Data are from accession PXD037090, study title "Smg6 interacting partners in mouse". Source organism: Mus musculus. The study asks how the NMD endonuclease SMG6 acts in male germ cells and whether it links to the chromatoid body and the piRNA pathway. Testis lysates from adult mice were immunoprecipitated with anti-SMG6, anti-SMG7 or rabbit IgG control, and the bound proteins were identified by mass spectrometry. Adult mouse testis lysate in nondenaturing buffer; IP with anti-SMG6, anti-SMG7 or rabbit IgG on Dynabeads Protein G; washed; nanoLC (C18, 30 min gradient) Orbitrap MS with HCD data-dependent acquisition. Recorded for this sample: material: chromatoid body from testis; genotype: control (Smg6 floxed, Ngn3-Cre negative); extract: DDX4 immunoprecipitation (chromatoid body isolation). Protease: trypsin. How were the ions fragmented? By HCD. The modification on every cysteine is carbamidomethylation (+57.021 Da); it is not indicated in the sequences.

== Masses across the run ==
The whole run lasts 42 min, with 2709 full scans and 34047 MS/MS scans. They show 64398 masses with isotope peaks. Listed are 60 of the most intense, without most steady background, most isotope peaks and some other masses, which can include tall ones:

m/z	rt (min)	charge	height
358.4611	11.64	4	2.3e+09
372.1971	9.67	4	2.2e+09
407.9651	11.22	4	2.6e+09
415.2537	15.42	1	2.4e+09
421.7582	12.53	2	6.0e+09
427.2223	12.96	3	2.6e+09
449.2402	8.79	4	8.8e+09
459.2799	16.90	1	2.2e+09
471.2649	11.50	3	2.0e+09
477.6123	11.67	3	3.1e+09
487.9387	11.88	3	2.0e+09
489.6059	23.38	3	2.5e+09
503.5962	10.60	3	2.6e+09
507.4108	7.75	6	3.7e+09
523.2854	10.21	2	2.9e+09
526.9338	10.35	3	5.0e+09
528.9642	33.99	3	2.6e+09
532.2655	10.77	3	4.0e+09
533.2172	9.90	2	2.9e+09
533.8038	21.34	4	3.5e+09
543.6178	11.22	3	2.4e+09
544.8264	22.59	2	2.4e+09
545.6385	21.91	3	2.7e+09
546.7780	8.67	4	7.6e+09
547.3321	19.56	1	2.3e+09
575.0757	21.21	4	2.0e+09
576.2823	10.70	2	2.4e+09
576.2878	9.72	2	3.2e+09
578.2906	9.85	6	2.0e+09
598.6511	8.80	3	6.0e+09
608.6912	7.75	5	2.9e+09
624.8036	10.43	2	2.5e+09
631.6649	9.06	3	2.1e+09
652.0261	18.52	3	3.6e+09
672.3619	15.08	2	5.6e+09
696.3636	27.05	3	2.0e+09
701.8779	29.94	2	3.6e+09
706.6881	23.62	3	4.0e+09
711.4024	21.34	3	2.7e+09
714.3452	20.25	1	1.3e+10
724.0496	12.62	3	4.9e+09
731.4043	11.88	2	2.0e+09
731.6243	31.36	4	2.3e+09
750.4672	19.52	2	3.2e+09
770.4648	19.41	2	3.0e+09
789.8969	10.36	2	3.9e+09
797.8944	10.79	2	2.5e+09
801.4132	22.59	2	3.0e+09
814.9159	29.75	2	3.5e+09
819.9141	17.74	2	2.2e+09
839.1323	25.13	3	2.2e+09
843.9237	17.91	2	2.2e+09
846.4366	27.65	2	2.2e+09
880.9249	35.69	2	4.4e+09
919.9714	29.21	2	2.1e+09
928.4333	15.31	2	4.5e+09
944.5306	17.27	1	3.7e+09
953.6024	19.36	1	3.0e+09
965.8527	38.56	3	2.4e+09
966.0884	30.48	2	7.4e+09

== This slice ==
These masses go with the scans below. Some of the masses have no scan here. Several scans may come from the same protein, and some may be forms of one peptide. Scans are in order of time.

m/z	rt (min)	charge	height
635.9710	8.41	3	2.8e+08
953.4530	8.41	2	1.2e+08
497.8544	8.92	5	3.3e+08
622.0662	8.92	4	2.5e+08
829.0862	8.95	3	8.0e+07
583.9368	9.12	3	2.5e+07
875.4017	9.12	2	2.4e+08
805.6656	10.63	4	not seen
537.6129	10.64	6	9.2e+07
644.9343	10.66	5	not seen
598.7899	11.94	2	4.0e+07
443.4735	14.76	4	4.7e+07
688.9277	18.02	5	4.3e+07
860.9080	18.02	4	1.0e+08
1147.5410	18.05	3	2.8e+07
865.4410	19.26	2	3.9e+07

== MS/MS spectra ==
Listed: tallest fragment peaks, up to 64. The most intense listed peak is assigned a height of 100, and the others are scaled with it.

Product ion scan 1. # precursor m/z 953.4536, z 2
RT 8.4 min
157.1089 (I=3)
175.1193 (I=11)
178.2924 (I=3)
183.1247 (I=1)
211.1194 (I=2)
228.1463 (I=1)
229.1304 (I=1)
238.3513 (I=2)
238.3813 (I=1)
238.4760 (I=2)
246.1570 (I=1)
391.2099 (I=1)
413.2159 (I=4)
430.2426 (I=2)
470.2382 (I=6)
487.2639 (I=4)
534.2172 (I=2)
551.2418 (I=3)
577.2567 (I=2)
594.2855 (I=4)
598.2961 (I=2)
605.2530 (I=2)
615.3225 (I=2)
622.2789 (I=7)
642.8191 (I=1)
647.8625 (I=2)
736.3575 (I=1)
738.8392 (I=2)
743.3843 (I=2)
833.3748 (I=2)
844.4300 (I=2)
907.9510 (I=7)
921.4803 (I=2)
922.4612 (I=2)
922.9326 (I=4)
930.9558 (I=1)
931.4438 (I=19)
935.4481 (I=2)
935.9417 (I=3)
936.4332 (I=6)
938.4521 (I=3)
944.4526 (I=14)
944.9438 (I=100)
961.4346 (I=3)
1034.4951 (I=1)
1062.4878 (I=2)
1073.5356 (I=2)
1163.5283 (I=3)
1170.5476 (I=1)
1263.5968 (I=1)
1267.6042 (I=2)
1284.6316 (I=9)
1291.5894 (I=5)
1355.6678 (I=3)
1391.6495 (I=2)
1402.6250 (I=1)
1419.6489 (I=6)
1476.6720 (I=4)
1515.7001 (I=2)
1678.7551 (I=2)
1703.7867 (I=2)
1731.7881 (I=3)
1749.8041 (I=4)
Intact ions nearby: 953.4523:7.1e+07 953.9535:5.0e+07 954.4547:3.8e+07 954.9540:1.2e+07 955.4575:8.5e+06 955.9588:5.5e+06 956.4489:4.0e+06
Marked peaks: y1+ 175.1193 | y2+ 246.1570 | y4+ 430.2426 | y5+ 487.2639 | y6+ 615.3225 | y7+ 743.3843 | y8+ 844.4300 | y10+ 1073.5356 | y12+ 1284.6316 | y12++ 642.8191 | y13+ 1355.6678 | y14+ 1515.7001 | y15+ 1678.7551 | y16+ 1749.8041 | b2+ 228.1463 | b3+ 391.2099 | b4+ 551.2418 | b5+ 622.2789 | b7+ 833.3748 | b8+ 961.4346 | b9+ 1062.4878 | b10+ 1163.5283 | b11+ 1291.5894 | b12+ 1419.6489 | b13+ 1476.6720 | b13++ 738.8392 | b16+ 1731.7881 | y1-H2O+ 157.1089 | y2-NH3+ 229.1304 | y4-NH3+ 413.2159 | y5-NH3+ 470.2382 | y6-NH3+ 598.2961 | y11-NH3+ 1170.5476 | y12-NH3+ 1267.6042 | b2-NH3+ 211.1194 | b4-NH3+ 534.2172 | b5-NH3+ 605.2530 | b12-NH3+ 1402.6250 | a5+ 594.2855 | a11+ 1263.5968 | a12+ 1391.6495 | a16+ 1703.7867 | precursor-H2O++ 944.4526 | precursor-NH3++ 944.9438
Peptide call: RAYCAPNQTTQQGPSAR (confident, 99%)

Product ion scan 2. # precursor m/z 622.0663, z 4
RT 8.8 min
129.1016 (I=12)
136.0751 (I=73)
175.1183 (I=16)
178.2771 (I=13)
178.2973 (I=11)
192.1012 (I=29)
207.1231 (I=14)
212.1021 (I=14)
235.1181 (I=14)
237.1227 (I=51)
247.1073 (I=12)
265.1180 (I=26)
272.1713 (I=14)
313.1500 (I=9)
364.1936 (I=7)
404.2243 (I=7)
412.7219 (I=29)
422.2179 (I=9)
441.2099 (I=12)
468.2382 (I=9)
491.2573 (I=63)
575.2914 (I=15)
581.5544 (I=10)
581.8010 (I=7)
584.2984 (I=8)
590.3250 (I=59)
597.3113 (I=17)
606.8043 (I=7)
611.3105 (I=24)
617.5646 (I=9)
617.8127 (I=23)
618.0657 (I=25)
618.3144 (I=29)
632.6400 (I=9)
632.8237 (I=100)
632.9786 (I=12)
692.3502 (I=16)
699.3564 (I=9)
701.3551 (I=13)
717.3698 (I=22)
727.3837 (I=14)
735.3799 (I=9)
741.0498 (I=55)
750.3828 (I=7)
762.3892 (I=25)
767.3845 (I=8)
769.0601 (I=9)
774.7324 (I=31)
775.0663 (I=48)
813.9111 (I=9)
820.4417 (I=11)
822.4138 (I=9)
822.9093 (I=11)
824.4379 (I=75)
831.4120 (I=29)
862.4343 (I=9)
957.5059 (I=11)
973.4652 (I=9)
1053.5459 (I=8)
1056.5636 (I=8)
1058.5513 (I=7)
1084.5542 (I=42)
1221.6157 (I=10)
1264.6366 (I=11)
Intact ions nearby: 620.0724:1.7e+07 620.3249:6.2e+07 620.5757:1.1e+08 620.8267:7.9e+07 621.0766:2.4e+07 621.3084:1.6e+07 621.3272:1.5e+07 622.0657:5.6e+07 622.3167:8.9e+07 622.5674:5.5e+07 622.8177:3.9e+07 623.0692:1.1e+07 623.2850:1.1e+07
Marked peaks: y1+ 175.1183 | y3+ 404.2243 | y4+ 491.2573 | y5+ 590.3250 | y6+ 727.3837 | y6++ 364.1936 | y7+ 824.4379 | y7++ 412.7219 | y9+ 1053.5459 | y10++ 584.2984 | y11+ 1264.6366 | y11++ 632.8237 | y11+++ 422.2179 | y12++ 701.3551 | y14++ 813.9111 | y15++ 862.4343 | y15+++ 575.2914 | y19+++ 717.3698 | y20+++ 741.0498 | y21+++ 774.7324 | b2+ 265.1180 | b7+ 762.3892 | b10+ 1084.5542 | b11+ 1221.6157 | b11++ 611.3105 | b14++ 767.3845 | b15++ 831.4120 | y8-NH3++ 468.2382 | y12-H2O++ 692.3502 | b2-H2O+ 247.1073 | a2+ 237.1227 | a10+ 1056.5636 | precursor-H2O++++ 617.5646 | precursor-NH3++++ 617.8127 | HP-CO internal 207.1231 | NP internal 212.1021 | HP internal 235.1181 | PNT internal 313.1500 | PNTQ internal 441.2099 | imm Y 136.0751 | precursor-NH3++++ M+1 618.0657 | precursor-NH3++++ M+2 618.3144 | y21+++ M+1 775.0663
Peptide call: YTAGVRNPPQHPNTQPHVSTQR (confident, 99%)

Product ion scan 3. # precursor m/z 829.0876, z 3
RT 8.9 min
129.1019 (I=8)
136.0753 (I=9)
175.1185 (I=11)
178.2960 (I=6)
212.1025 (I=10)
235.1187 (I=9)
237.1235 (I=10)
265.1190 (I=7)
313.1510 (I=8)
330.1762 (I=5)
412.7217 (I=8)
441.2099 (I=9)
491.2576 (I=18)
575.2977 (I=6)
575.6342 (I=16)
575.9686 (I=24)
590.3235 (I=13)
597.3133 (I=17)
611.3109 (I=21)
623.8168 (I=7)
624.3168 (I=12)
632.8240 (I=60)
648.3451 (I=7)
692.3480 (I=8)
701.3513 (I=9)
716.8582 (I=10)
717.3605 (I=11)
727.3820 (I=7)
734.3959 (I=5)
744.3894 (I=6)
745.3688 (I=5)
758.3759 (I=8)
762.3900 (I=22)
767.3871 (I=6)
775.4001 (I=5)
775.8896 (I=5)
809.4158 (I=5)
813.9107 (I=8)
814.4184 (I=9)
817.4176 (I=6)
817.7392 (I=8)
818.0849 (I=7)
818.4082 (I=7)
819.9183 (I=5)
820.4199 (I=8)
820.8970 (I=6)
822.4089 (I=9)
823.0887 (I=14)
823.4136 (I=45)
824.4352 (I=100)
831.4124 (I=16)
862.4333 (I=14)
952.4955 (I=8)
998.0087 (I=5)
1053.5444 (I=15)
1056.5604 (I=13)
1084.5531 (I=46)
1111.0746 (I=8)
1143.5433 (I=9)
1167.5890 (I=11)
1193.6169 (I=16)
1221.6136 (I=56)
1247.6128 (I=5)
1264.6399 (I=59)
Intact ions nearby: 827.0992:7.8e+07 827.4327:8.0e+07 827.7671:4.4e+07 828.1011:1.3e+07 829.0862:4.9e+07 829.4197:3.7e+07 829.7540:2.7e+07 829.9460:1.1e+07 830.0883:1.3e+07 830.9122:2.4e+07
The same neutral mass as scan 2, at another charge and at about the same time. Shared peaks include that scan's y7+, y7++, y9+, y11+, y11++, y12++, y14++ and y15++.
Marked peaks: y1+ 175.1185 | y4+ 491.2576 | y5+ 590.3235 | y6+ 727.3820 | y7+ 824.4352 | y7++ 412.7217 | y8+ 952.4955 | y9+ 1053.5444 | y10+ 1167.5890 | y11+ 1264.6399 | y11++ 632.8240 | y12++ 701.3513 | y14++ 813.9107 | y15++ 862.4333 | y20++ 1111.0746 | b2+ 265.1190 | b6+ 648.3451 | b7+ 762.3900 | b10+ 1084.5531 | b11+ 1221.6136 | b11++ 611.3109 | b13++ 716.8582 | b14++ 767.3871 | b15++ 831.4124 | b18++ 998.0087 | y10-H2O++ 575.2977 | y11-NH3+ 1247.6128 | y11-H2O++ 623.8168 | y11-NH3++ 624.3168 | y12-H2O++ 692.3480 | b7-H2O+ 744.3894 | b7-NH3+ 745.3688 | b14-H2O++ 758.3759 | b15-H2O++ 822.4089 | a2+ 237.1235 | a7+ 734.3959 | a10+ 1056.5604 | a11+ 1193.6169 | precursor-H2O+++ 823.0887 | precursor-NH3+++ 823.4136 | NP internal 212.1025 | HP internal 235.1187 | PNT internal 313.1510 | PNTQ internal 441.2099 | imm Y 136.0753 | b13++ M+1 717.3605 | y14++ M+1 814.4184
Peptide call: YTAGVRNPPQHPNTQPHVSTQR (confident, 99%)

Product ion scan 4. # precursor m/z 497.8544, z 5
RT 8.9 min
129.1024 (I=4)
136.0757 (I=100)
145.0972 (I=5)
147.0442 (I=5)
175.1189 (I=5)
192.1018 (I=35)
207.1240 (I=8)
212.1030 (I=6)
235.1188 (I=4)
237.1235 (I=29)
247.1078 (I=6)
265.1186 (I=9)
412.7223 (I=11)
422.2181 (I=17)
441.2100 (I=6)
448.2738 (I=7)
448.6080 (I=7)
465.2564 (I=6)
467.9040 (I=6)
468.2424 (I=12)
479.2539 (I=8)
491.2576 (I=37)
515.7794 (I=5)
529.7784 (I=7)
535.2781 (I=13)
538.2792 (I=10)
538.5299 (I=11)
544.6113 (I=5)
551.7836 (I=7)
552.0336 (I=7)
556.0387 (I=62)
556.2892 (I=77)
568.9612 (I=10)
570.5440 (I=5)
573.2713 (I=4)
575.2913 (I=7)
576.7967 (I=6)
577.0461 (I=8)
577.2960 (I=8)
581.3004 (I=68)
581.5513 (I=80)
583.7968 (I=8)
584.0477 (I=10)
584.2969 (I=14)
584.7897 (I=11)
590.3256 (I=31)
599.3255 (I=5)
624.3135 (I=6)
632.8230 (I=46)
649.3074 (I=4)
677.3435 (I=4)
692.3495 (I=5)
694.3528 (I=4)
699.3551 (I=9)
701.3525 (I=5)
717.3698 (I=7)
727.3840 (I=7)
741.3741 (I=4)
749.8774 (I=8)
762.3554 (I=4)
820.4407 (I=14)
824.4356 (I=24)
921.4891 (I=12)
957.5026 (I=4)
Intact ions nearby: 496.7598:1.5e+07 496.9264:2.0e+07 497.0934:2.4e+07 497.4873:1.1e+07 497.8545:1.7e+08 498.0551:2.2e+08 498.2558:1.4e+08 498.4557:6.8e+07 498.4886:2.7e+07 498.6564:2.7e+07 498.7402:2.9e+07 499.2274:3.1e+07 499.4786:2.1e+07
The same neutral mass as scan 2, at another charge and at about the same time. Recurring here: scan 2's y7+, y7++, y10++, y11++, y11+++, y12++, y15+++ and y19+++.
Marked peaks: y1+ 175.1189 | y4+ 491.2576 | y5+ 590.3256 | y6+ 727.3840 | y7+ 824.4356 | y7++ 412.7223 | y10++ 584.2969 | y11++ 632.8230 | y11+++ 422.2181 | y12++ 701.3525 | y12+++ 467.9040 | y15+++ 575.2913 | y19+++ 717.3698 | b2+ 265.1186 | y8-NH3++ 468.2424 | y11-NH3++ 624.3135 | y12-H2O++ 692.3495 | b2-H2O+ 247.1078 | a2+ 237.1235 | PNTQ internal 441.2100 | RNPP internal 465.2564 | imm Y 136.0757
Peptide call: YTAGVRNPPQHPNTQPHVSTQR (confident, 99%)

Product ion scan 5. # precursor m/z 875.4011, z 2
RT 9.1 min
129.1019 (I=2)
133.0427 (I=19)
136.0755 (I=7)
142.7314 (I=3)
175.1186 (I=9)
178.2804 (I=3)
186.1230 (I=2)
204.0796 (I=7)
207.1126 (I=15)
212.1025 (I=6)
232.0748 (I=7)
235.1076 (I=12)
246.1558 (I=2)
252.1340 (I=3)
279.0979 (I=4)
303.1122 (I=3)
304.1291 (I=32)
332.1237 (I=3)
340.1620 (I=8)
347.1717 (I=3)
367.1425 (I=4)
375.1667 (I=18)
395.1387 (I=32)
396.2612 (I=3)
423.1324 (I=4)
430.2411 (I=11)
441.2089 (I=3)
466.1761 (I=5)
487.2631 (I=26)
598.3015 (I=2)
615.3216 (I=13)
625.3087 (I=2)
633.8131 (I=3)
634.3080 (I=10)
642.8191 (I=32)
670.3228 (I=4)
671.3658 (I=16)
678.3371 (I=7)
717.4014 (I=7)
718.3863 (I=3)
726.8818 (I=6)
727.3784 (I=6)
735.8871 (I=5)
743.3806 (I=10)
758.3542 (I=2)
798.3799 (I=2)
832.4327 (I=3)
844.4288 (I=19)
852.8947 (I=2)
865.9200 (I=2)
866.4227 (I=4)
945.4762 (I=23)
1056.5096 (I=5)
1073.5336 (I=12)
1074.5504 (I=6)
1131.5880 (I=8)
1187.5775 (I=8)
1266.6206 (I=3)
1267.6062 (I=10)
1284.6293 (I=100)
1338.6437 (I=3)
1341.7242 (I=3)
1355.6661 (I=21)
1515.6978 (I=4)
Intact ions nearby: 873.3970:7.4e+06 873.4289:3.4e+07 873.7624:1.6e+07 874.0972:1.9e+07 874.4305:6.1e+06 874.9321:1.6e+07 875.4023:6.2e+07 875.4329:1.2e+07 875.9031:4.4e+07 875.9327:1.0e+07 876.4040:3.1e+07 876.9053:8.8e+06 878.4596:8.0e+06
Compared with scan 1, this peptide measures about 156.11 Da lighter. Shared peaks include scan 1's y6+, y7+, y8+, y10+, y12+, y12++, y13+ and y14+. Moved by the same mass: scan 1's b3+ to 235.1076 (b2+ here), b4+ to 395.1387 (b3+ here), b5+ to 466.1761 (b4+ here).
Marked peaks: y1+ 175.1186 | y2+ 246.1558 | y4+ 430.2411 | y5+ 487.2631 | y6+ 615.3216 | y7+ 743.3806 | y8+ 844.4288 | y9+ 945.4762 | y10+ 1073.5336 | y11+ 1187.5775 | y12+ 1284.6293 | y12++ 642.8191 | y13+ 1355.6661 | y13++ 678.3371 | y14+ 1515.6978 | y14++ 758.3542 | b2+ 235.1076 | b3+ 395.1387 | b4+ 466.1761 | y10-NH3+ 1056.5096 | y12-H2O+ 1266.6206 | y12-NH3+ 1267.6062 | y12-H2O++ 633.8131 | y12-NH3++ 634.3080 | y13-NH3+ 1338.6437 | a2+ 207.1126 | a3+ 367.1425 | CA-CO internal 204.0796 | PN internal 212.1025 | CA internal 232.0748 | PNQ internal 340.1620 | PNQT internal 441.2089 | imm C(cam) 133.0427 | imm Y 136.0755
Peptide call: AYCAPNQTTQQGPSAR (confident, 99%)

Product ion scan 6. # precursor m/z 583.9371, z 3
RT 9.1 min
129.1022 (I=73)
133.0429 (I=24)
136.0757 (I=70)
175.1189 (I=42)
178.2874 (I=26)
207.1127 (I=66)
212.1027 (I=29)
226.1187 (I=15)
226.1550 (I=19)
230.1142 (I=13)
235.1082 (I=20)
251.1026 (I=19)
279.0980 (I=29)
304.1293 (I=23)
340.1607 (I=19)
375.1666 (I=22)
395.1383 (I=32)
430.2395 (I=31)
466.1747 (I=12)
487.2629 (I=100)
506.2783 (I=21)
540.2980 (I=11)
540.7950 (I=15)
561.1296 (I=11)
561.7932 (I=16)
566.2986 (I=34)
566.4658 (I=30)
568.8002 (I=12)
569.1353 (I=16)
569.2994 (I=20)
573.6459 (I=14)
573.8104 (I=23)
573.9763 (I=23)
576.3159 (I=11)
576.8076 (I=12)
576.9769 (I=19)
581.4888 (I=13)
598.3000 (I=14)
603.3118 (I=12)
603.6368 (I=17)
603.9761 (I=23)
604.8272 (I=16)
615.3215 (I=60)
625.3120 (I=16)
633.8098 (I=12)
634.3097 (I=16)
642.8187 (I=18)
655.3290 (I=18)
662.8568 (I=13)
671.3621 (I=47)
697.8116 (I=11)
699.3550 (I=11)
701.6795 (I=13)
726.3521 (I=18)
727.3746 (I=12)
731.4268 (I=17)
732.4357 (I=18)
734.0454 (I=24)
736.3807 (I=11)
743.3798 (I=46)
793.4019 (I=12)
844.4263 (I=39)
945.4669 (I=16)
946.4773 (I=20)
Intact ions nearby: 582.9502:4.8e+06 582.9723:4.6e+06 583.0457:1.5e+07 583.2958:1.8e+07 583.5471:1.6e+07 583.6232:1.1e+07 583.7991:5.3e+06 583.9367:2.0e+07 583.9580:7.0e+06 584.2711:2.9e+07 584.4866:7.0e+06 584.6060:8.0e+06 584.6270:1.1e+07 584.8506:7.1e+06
The same neutral mass as scan 5, at another charge and at about the same time. The peaks in common include scan 5's y1+, y4+, y5+, y6+, y7+, y8+, y9+ and y12++.
Marked peaks: y1+ 175.1189 | y4+ 430.2395 | y5+ 487.2629 | y6+ 615.3215 | y7+ 743.3798 | y8+ 844.4263 | y9+ 945.4669 | y12++ 642.8187 | b2+ 235.1082 | b3+ 395.1383 | b4+ 466.1747 | y6-NH3+ 598.3000 | y7-NH3+ 726.3521 | y12-H2O++ 633.8098 | y12-NH3++ 634.3097 | a2+ 207.1127 | PNQ internal 340.1607 | imm C(cam) 133.0429 | imm Y 136.0757
Peptide call: AYCAPNQTTQQGPSAR (confident, 99%)

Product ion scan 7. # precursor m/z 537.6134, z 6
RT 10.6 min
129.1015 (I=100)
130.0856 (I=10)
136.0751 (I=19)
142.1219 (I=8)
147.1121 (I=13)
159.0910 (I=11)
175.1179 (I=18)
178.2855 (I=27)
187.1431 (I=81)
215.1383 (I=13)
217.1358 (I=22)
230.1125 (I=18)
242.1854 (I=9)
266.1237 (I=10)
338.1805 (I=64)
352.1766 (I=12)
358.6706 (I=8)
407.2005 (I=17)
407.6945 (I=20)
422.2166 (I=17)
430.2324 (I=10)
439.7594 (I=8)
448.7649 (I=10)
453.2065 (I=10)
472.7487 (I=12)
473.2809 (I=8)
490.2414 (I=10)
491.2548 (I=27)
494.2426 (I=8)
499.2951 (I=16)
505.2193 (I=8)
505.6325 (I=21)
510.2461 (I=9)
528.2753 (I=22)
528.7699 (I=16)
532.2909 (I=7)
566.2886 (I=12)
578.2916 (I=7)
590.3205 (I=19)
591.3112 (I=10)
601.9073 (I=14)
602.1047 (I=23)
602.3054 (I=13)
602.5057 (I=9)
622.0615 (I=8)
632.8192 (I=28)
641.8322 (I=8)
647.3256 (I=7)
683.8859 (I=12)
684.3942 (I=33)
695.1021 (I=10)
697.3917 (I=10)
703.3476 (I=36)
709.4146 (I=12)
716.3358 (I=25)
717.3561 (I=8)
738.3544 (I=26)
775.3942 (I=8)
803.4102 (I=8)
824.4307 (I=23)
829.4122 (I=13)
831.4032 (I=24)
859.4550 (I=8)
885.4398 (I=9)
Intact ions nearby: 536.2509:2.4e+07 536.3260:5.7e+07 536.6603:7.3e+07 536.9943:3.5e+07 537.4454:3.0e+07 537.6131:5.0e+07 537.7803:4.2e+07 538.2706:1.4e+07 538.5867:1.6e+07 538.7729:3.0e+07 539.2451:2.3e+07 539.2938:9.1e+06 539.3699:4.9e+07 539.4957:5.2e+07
Marked peaks: y1+ 175.1179 | y4+ 491.2548 | y5+ 590.3205 | y7+ 824.4307 | y11++ 632.8192 | y11+++ 422.2166 | y19+++ 717.3561 | b2+ 215.1383 | a2+ 187.1431 | TAG internal 230.1125 | imm Y 136.0751
Peptide call: TITQYKYTAGVRNPPQHPNTQPHVSTQR via the M+1 peak (probable, 85%)

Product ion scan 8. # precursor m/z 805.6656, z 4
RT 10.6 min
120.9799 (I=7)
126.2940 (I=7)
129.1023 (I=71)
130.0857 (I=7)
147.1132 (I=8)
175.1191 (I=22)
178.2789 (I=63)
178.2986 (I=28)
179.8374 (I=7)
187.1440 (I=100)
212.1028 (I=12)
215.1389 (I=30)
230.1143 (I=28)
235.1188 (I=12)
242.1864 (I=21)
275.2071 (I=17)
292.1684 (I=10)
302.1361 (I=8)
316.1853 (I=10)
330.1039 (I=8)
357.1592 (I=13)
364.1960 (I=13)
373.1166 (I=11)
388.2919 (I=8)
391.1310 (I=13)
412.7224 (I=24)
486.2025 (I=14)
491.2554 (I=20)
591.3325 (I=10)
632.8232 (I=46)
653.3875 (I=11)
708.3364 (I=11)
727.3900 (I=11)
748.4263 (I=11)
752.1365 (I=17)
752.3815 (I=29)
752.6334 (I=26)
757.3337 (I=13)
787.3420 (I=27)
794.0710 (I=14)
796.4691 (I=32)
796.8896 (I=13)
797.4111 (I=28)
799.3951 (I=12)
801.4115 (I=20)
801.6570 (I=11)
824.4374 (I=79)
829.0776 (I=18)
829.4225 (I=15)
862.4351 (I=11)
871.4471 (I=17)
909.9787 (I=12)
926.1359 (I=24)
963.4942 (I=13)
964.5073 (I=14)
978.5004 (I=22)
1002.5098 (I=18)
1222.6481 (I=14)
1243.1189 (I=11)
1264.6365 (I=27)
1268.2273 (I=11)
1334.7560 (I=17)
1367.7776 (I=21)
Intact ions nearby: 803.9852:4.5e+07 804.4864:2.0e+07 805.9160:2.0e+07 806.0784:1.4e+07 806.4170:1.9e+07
Relative to scan 3, the neutral mass is about 734.39 Da heavier. The peaks in common include that scan's y1+, y4+, y6+, y7+, y7++, y11+, y11++ and y15++. Shifted by that mass, divided by the ion's charge: that scan's b11++ to 978.5004 (b17++ here).
Marked peaks: y1+ 175.1191 | y4+ 491.2554 | y6+ 727.3900 | y6++ 364.1960 | y7+ 824.4374 | y7++ 412.7224 | y11+ 1264.6365 | y11++ 632.8232 | y15++ 862.4351 | y22++ 1243.1189 | y22+++ 829.0776 | y24+++ 926.1359 | y26+++ 1002.5098 | y26++++ 752.1365 | b2+ 215.1389 | b3+ 316.1853 | b14++ 797.4111 | b16++ 909.9787 | b17++ 978.5004 | b21+++ 799.3951 | a2+ 187.1440 | precursor-NH3++++ 801.4115 | NP internal 212.1028 | TQ internal 230.1143 | HP internal 235.1188 | y26++++ M+1 752.3815 | y26++++ M+2 752.6334 | precursor-NH3++++ M+1 801.6570
Peptide call: TITQYKYTAGVRNPPQHPNTQPHVSTQR (probable, 90%)

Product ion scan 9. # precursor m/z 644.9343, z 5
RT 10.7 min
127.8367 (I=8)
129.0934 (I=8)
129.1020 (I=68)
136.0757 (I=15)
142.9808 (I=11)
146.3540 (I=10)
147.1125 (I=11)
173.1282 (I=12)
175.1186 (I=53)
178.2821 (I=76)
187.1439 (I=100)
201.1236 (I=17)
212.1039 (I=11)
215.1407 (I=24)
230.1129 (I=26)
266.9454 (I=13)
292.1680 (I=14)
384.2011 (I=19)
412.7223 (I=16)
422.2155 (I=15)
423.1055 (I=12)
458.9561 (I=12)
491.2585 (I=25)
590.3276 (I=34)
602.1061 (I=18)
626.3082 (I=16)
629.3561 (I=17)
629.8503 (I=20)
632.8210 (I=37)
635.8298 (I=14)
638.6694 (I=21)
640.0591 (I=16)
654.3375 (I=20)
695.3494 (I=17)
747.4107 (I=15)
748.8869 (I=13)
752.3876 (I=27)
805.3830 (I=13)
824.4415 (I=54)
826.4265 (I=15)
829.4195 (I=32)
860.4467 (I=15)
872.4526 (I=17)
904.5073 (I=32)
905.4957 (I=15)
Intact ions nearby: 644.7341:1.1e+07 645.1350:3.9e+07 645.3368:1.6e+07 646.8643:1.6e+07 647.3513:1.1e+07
Marked peaks: y1+ 175.1186 | y4+ 491.2585 | y5+ 590.3276 | y7+ 824.4415 | y7++ 412.7223 | y11++ 632.8210 | y11+++ 422.2155 | b2+ 215.1407 | b13++ 748.8869 | y14-NH3++ 805.3830 | a2+ 187.1439 | TAG-H2O internal 212.1039 | TAG internal 230.1129 | imm Y 136.0757
Peptide call: TITQYKYTAGVRNPPQHPNTQPHVSTQR via the M+1 peak (probable, 85%)

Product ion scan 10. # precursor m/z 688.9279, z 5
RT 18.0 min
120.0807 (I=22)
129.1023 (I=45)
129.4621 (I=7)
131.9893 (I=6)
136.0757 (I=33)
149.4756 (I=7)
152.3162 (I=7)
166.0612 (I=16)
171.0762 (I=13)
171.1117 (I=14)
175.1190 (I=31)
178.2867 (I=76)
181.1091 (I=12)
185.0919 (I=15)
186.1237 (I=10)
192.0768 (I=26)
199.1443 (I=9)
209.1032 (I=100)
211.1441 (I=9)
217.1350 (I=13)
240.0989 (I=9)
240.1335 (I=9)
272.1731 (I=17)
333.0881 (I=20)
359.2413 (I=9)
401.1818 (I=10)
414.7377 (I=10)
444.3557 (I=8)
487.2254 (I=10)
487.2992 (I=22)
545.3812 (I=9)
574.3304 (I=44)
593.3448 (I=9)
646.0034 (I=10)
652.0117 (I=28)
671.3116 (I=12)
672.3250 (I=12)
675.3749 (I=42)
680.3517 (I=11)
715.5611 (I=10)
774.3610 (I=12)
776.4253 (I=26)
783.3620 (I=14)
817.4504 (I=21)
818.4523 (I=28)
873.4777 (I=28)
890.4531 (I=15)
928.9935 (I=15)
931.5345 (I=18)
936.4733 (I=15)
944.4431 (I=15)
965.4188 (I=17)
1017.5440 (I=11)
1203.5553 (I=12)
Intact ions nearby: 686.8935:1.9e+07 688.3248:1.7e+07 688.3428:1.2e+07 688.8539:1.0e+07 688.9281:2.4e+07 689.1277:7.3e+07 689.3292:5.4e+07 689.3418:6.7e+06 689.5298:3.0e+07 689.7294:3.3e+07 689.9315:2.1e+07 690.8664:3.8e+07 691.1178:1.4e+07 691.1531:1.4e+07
Marked peaks: y1+ 175.1190 | y3+ 359.2413 | y4+ 487.2992 | y5+ 574.3304 | y6+ 675.3749 | y7+ 776.4253 | y8+ 873.4777 | b2+ 209.1032 | a2+ 181.1091 | imm F 120.0807
Peptide call: AHPFQNMSSTIHPSHTMPSFSTSGPTTSQAIR (probable, 90%)

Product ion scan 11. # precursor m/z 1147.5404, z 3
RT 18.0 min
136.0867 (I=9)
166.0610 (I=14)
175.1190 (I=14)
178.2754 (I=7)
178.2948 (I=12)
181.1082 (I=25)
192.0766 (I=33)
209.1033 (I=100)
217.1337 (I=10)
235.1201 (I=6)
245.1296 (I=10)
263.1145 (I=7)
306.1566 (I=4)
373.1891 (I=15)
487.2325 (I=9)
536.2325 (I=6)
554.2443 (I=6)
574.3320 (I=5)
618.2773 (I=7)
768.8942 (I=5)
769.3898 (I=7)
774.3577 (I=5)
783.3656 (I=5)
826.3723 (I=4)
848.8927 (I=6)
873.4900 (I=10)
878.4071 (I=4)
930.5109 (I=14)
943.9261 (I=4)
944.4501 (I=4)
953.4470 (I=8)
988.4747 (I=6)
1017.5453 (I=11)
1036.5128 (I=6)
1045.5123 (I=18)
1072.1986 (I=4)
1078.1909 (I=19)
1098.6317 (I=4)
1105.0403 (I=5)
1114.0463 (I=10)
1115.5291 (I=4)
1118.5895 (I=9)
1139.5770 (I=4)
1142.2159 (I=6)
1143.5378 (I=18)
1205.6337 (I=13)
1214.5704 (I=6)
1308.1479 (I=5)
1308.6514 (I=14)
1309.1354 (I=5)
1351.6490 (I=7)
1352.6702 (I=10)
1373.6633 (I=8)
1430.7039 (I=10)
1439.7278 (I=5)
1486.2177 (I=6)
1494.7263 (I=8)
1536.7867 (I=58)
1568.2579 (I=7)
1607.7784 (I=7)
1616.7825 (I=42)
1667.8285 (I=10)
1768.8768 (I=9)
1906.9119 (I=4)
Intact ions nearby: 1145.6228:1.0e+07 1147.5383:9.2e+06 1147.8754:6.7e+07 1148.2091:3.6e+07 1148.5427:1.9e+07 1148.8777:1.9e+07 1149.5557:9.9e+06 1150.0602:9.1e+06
Same neutral mass as scan 10, at another charge and at about the same time. Shared peaks include that scan's b2+, y1+, y5+ and y8+.
Marked peaks: y1+ 175.1190 | y5+ 574.3320 | y8+ 873.4900 | y9+ 930.5109 | y10+ 1017.5453 | y11+ 1118.5895 | y12+ 1205.6337 | y13+ 1352.6702 | y14+ 1439.7278 | y15+ 1536.7867 | y15++ 768.8942 | y16+ 1667.8285 | y17+ 1768.8768 | y20++ 1045.5123 | y21++ 1114.0463 | y25++ 1308.1479 | y26++ 1373.6633 | y27++ 1430.7039 | y28++ 1494.7263 | y29++ 1568.2579 | y30++ 1616.7825 | y30+++ 1078.1909 | b2+ 209.1033 | b3+ 306.1566 | b7+ 826.3723 | b11+ 1214.5704 | b12+ 1351.6490 | y18-H2O++ 944.4501 | y19-NH3++ 988.4747 | y20-H2O++ 1036.5128 | y21-H2O++ 1105.0403 | y28-NH3++ 1486.2177 | y30-H2O++ 1607.7784 | b16-H2O++ 878.4071 | b17-H2O++ 943.9261 | a2+ 181.1082 | PF-CO internal 217.1337 | HP internal 235.1201 | PF internal 245.1296 | PFQ internal 373.1891 | PFQN internal 487.2325 | PSHTM internal 554.2443 | PFQNM internal 618.2773 | y15++ M+1 769.3898 | y25++ M+1 1308.6514
Peptide call: AHPFQNMSSTIHPSHTMPSFSTSGPTTSQAIR (confident, 99%)

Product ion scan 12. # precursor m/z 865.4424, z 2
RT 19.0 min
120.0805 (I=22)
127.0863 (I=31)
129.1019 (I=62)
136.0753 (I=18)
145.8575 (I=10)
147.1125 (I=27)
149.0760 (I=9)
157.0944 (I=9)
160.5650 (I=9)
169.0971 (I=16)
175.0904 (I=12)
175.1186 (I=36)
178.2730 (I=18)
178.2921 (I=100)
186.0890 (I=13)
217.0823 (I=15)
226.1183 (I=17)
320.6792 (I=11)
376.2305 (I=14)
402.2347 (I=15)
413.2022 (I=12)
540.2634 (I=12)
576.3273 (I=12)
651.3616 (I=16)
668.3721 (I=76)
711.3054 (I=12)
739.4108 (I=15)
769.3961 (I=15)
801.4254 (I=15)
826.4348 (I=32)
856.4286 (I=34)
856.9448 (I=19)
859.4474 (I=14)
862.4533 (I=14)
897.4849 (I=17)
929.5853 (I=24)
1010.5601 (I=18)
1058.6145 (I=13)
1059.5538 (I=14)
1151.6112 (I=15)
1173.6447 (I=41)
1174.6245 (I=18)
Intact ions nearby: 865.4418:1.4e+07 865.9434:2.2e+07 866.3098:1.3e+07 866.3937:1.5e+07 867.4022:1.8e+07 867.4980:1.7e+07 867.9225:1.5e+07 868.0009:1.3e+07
Marked peaks: y1+ 147.1125 | y6+ 668.3721 | y7+ 739.4108 | y8+ 826.4348 | y9+ 897.4849 | y10+ 1010.5601 | b2+ 217.0823 | y1-H2O+ 129.1019 | b4-H2O+ 413.2022 | precursor-H2O++ 856.4286
Peptide call: ESLTASMLASAPPQAQK (probable, 90%)

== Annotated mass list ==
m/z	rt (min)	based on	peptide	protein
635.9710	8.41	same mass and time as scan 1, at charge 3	RAYCAPNQTTQQGPSAR	Pabpc6
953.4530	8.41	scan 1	RAYCAPNQTTQQGPSAR	Pabpc6
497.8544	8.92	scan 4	YTAGVRNPPQHPNTQPHVSTQR	Pabpc6
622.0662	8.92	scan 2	YTAGVRNPPQHPNTQPHVSTQR	Pabpc6
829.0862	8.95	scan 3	YTAGVRNPPQHPNTQPHVSTQR	Pabpc6
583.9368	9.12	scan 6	AYCAPNQTTQQGPSAR	Pabpc6
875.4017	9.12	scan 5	AYCAPNQTTQQGPSAR	Pabpc6
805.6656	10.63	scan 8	TITQYKYTAGVRNPPQHPNTQPHVSTQR	Pabpc6
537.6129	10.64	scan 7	TITQYKYTAGVRNPPQHPNTQPHVSTQR via the M+1 peak	Pabpc6
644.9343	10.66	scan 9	TITQYKYTAGVRNPPQHPNTQPHVSTQR via the M+1 peak	Pabpc6
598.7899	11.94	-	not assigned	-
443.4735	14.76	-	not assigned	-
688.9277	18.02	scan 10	AHPFQNMSSTIHPSHTMPSFSTSGPTTSQAIR	Pabpc6
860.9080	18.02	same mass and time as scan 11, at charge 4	AHPFQNMSSTIHPSHTMPSFSTSGPTTSQAIR	Pabpc6
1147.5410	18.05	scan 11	AHPFQNMSSTIHPSHTMPSFSTSGPTTSQAIR	Pabpc6
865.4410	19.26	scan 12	ESLTASMLASAPPQAQK	Pabpc6

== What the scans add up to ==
- Scans 1, 2, 3, 4, 5, 6, 7, 8, 9, 10, 11 and 12: 6 peptides of Polyadenylate-binding protein (Pabpc6, Q9D4E6). These scans cover residues 430-446, 454-485, 514-541 and 550-566 of its 643 residues.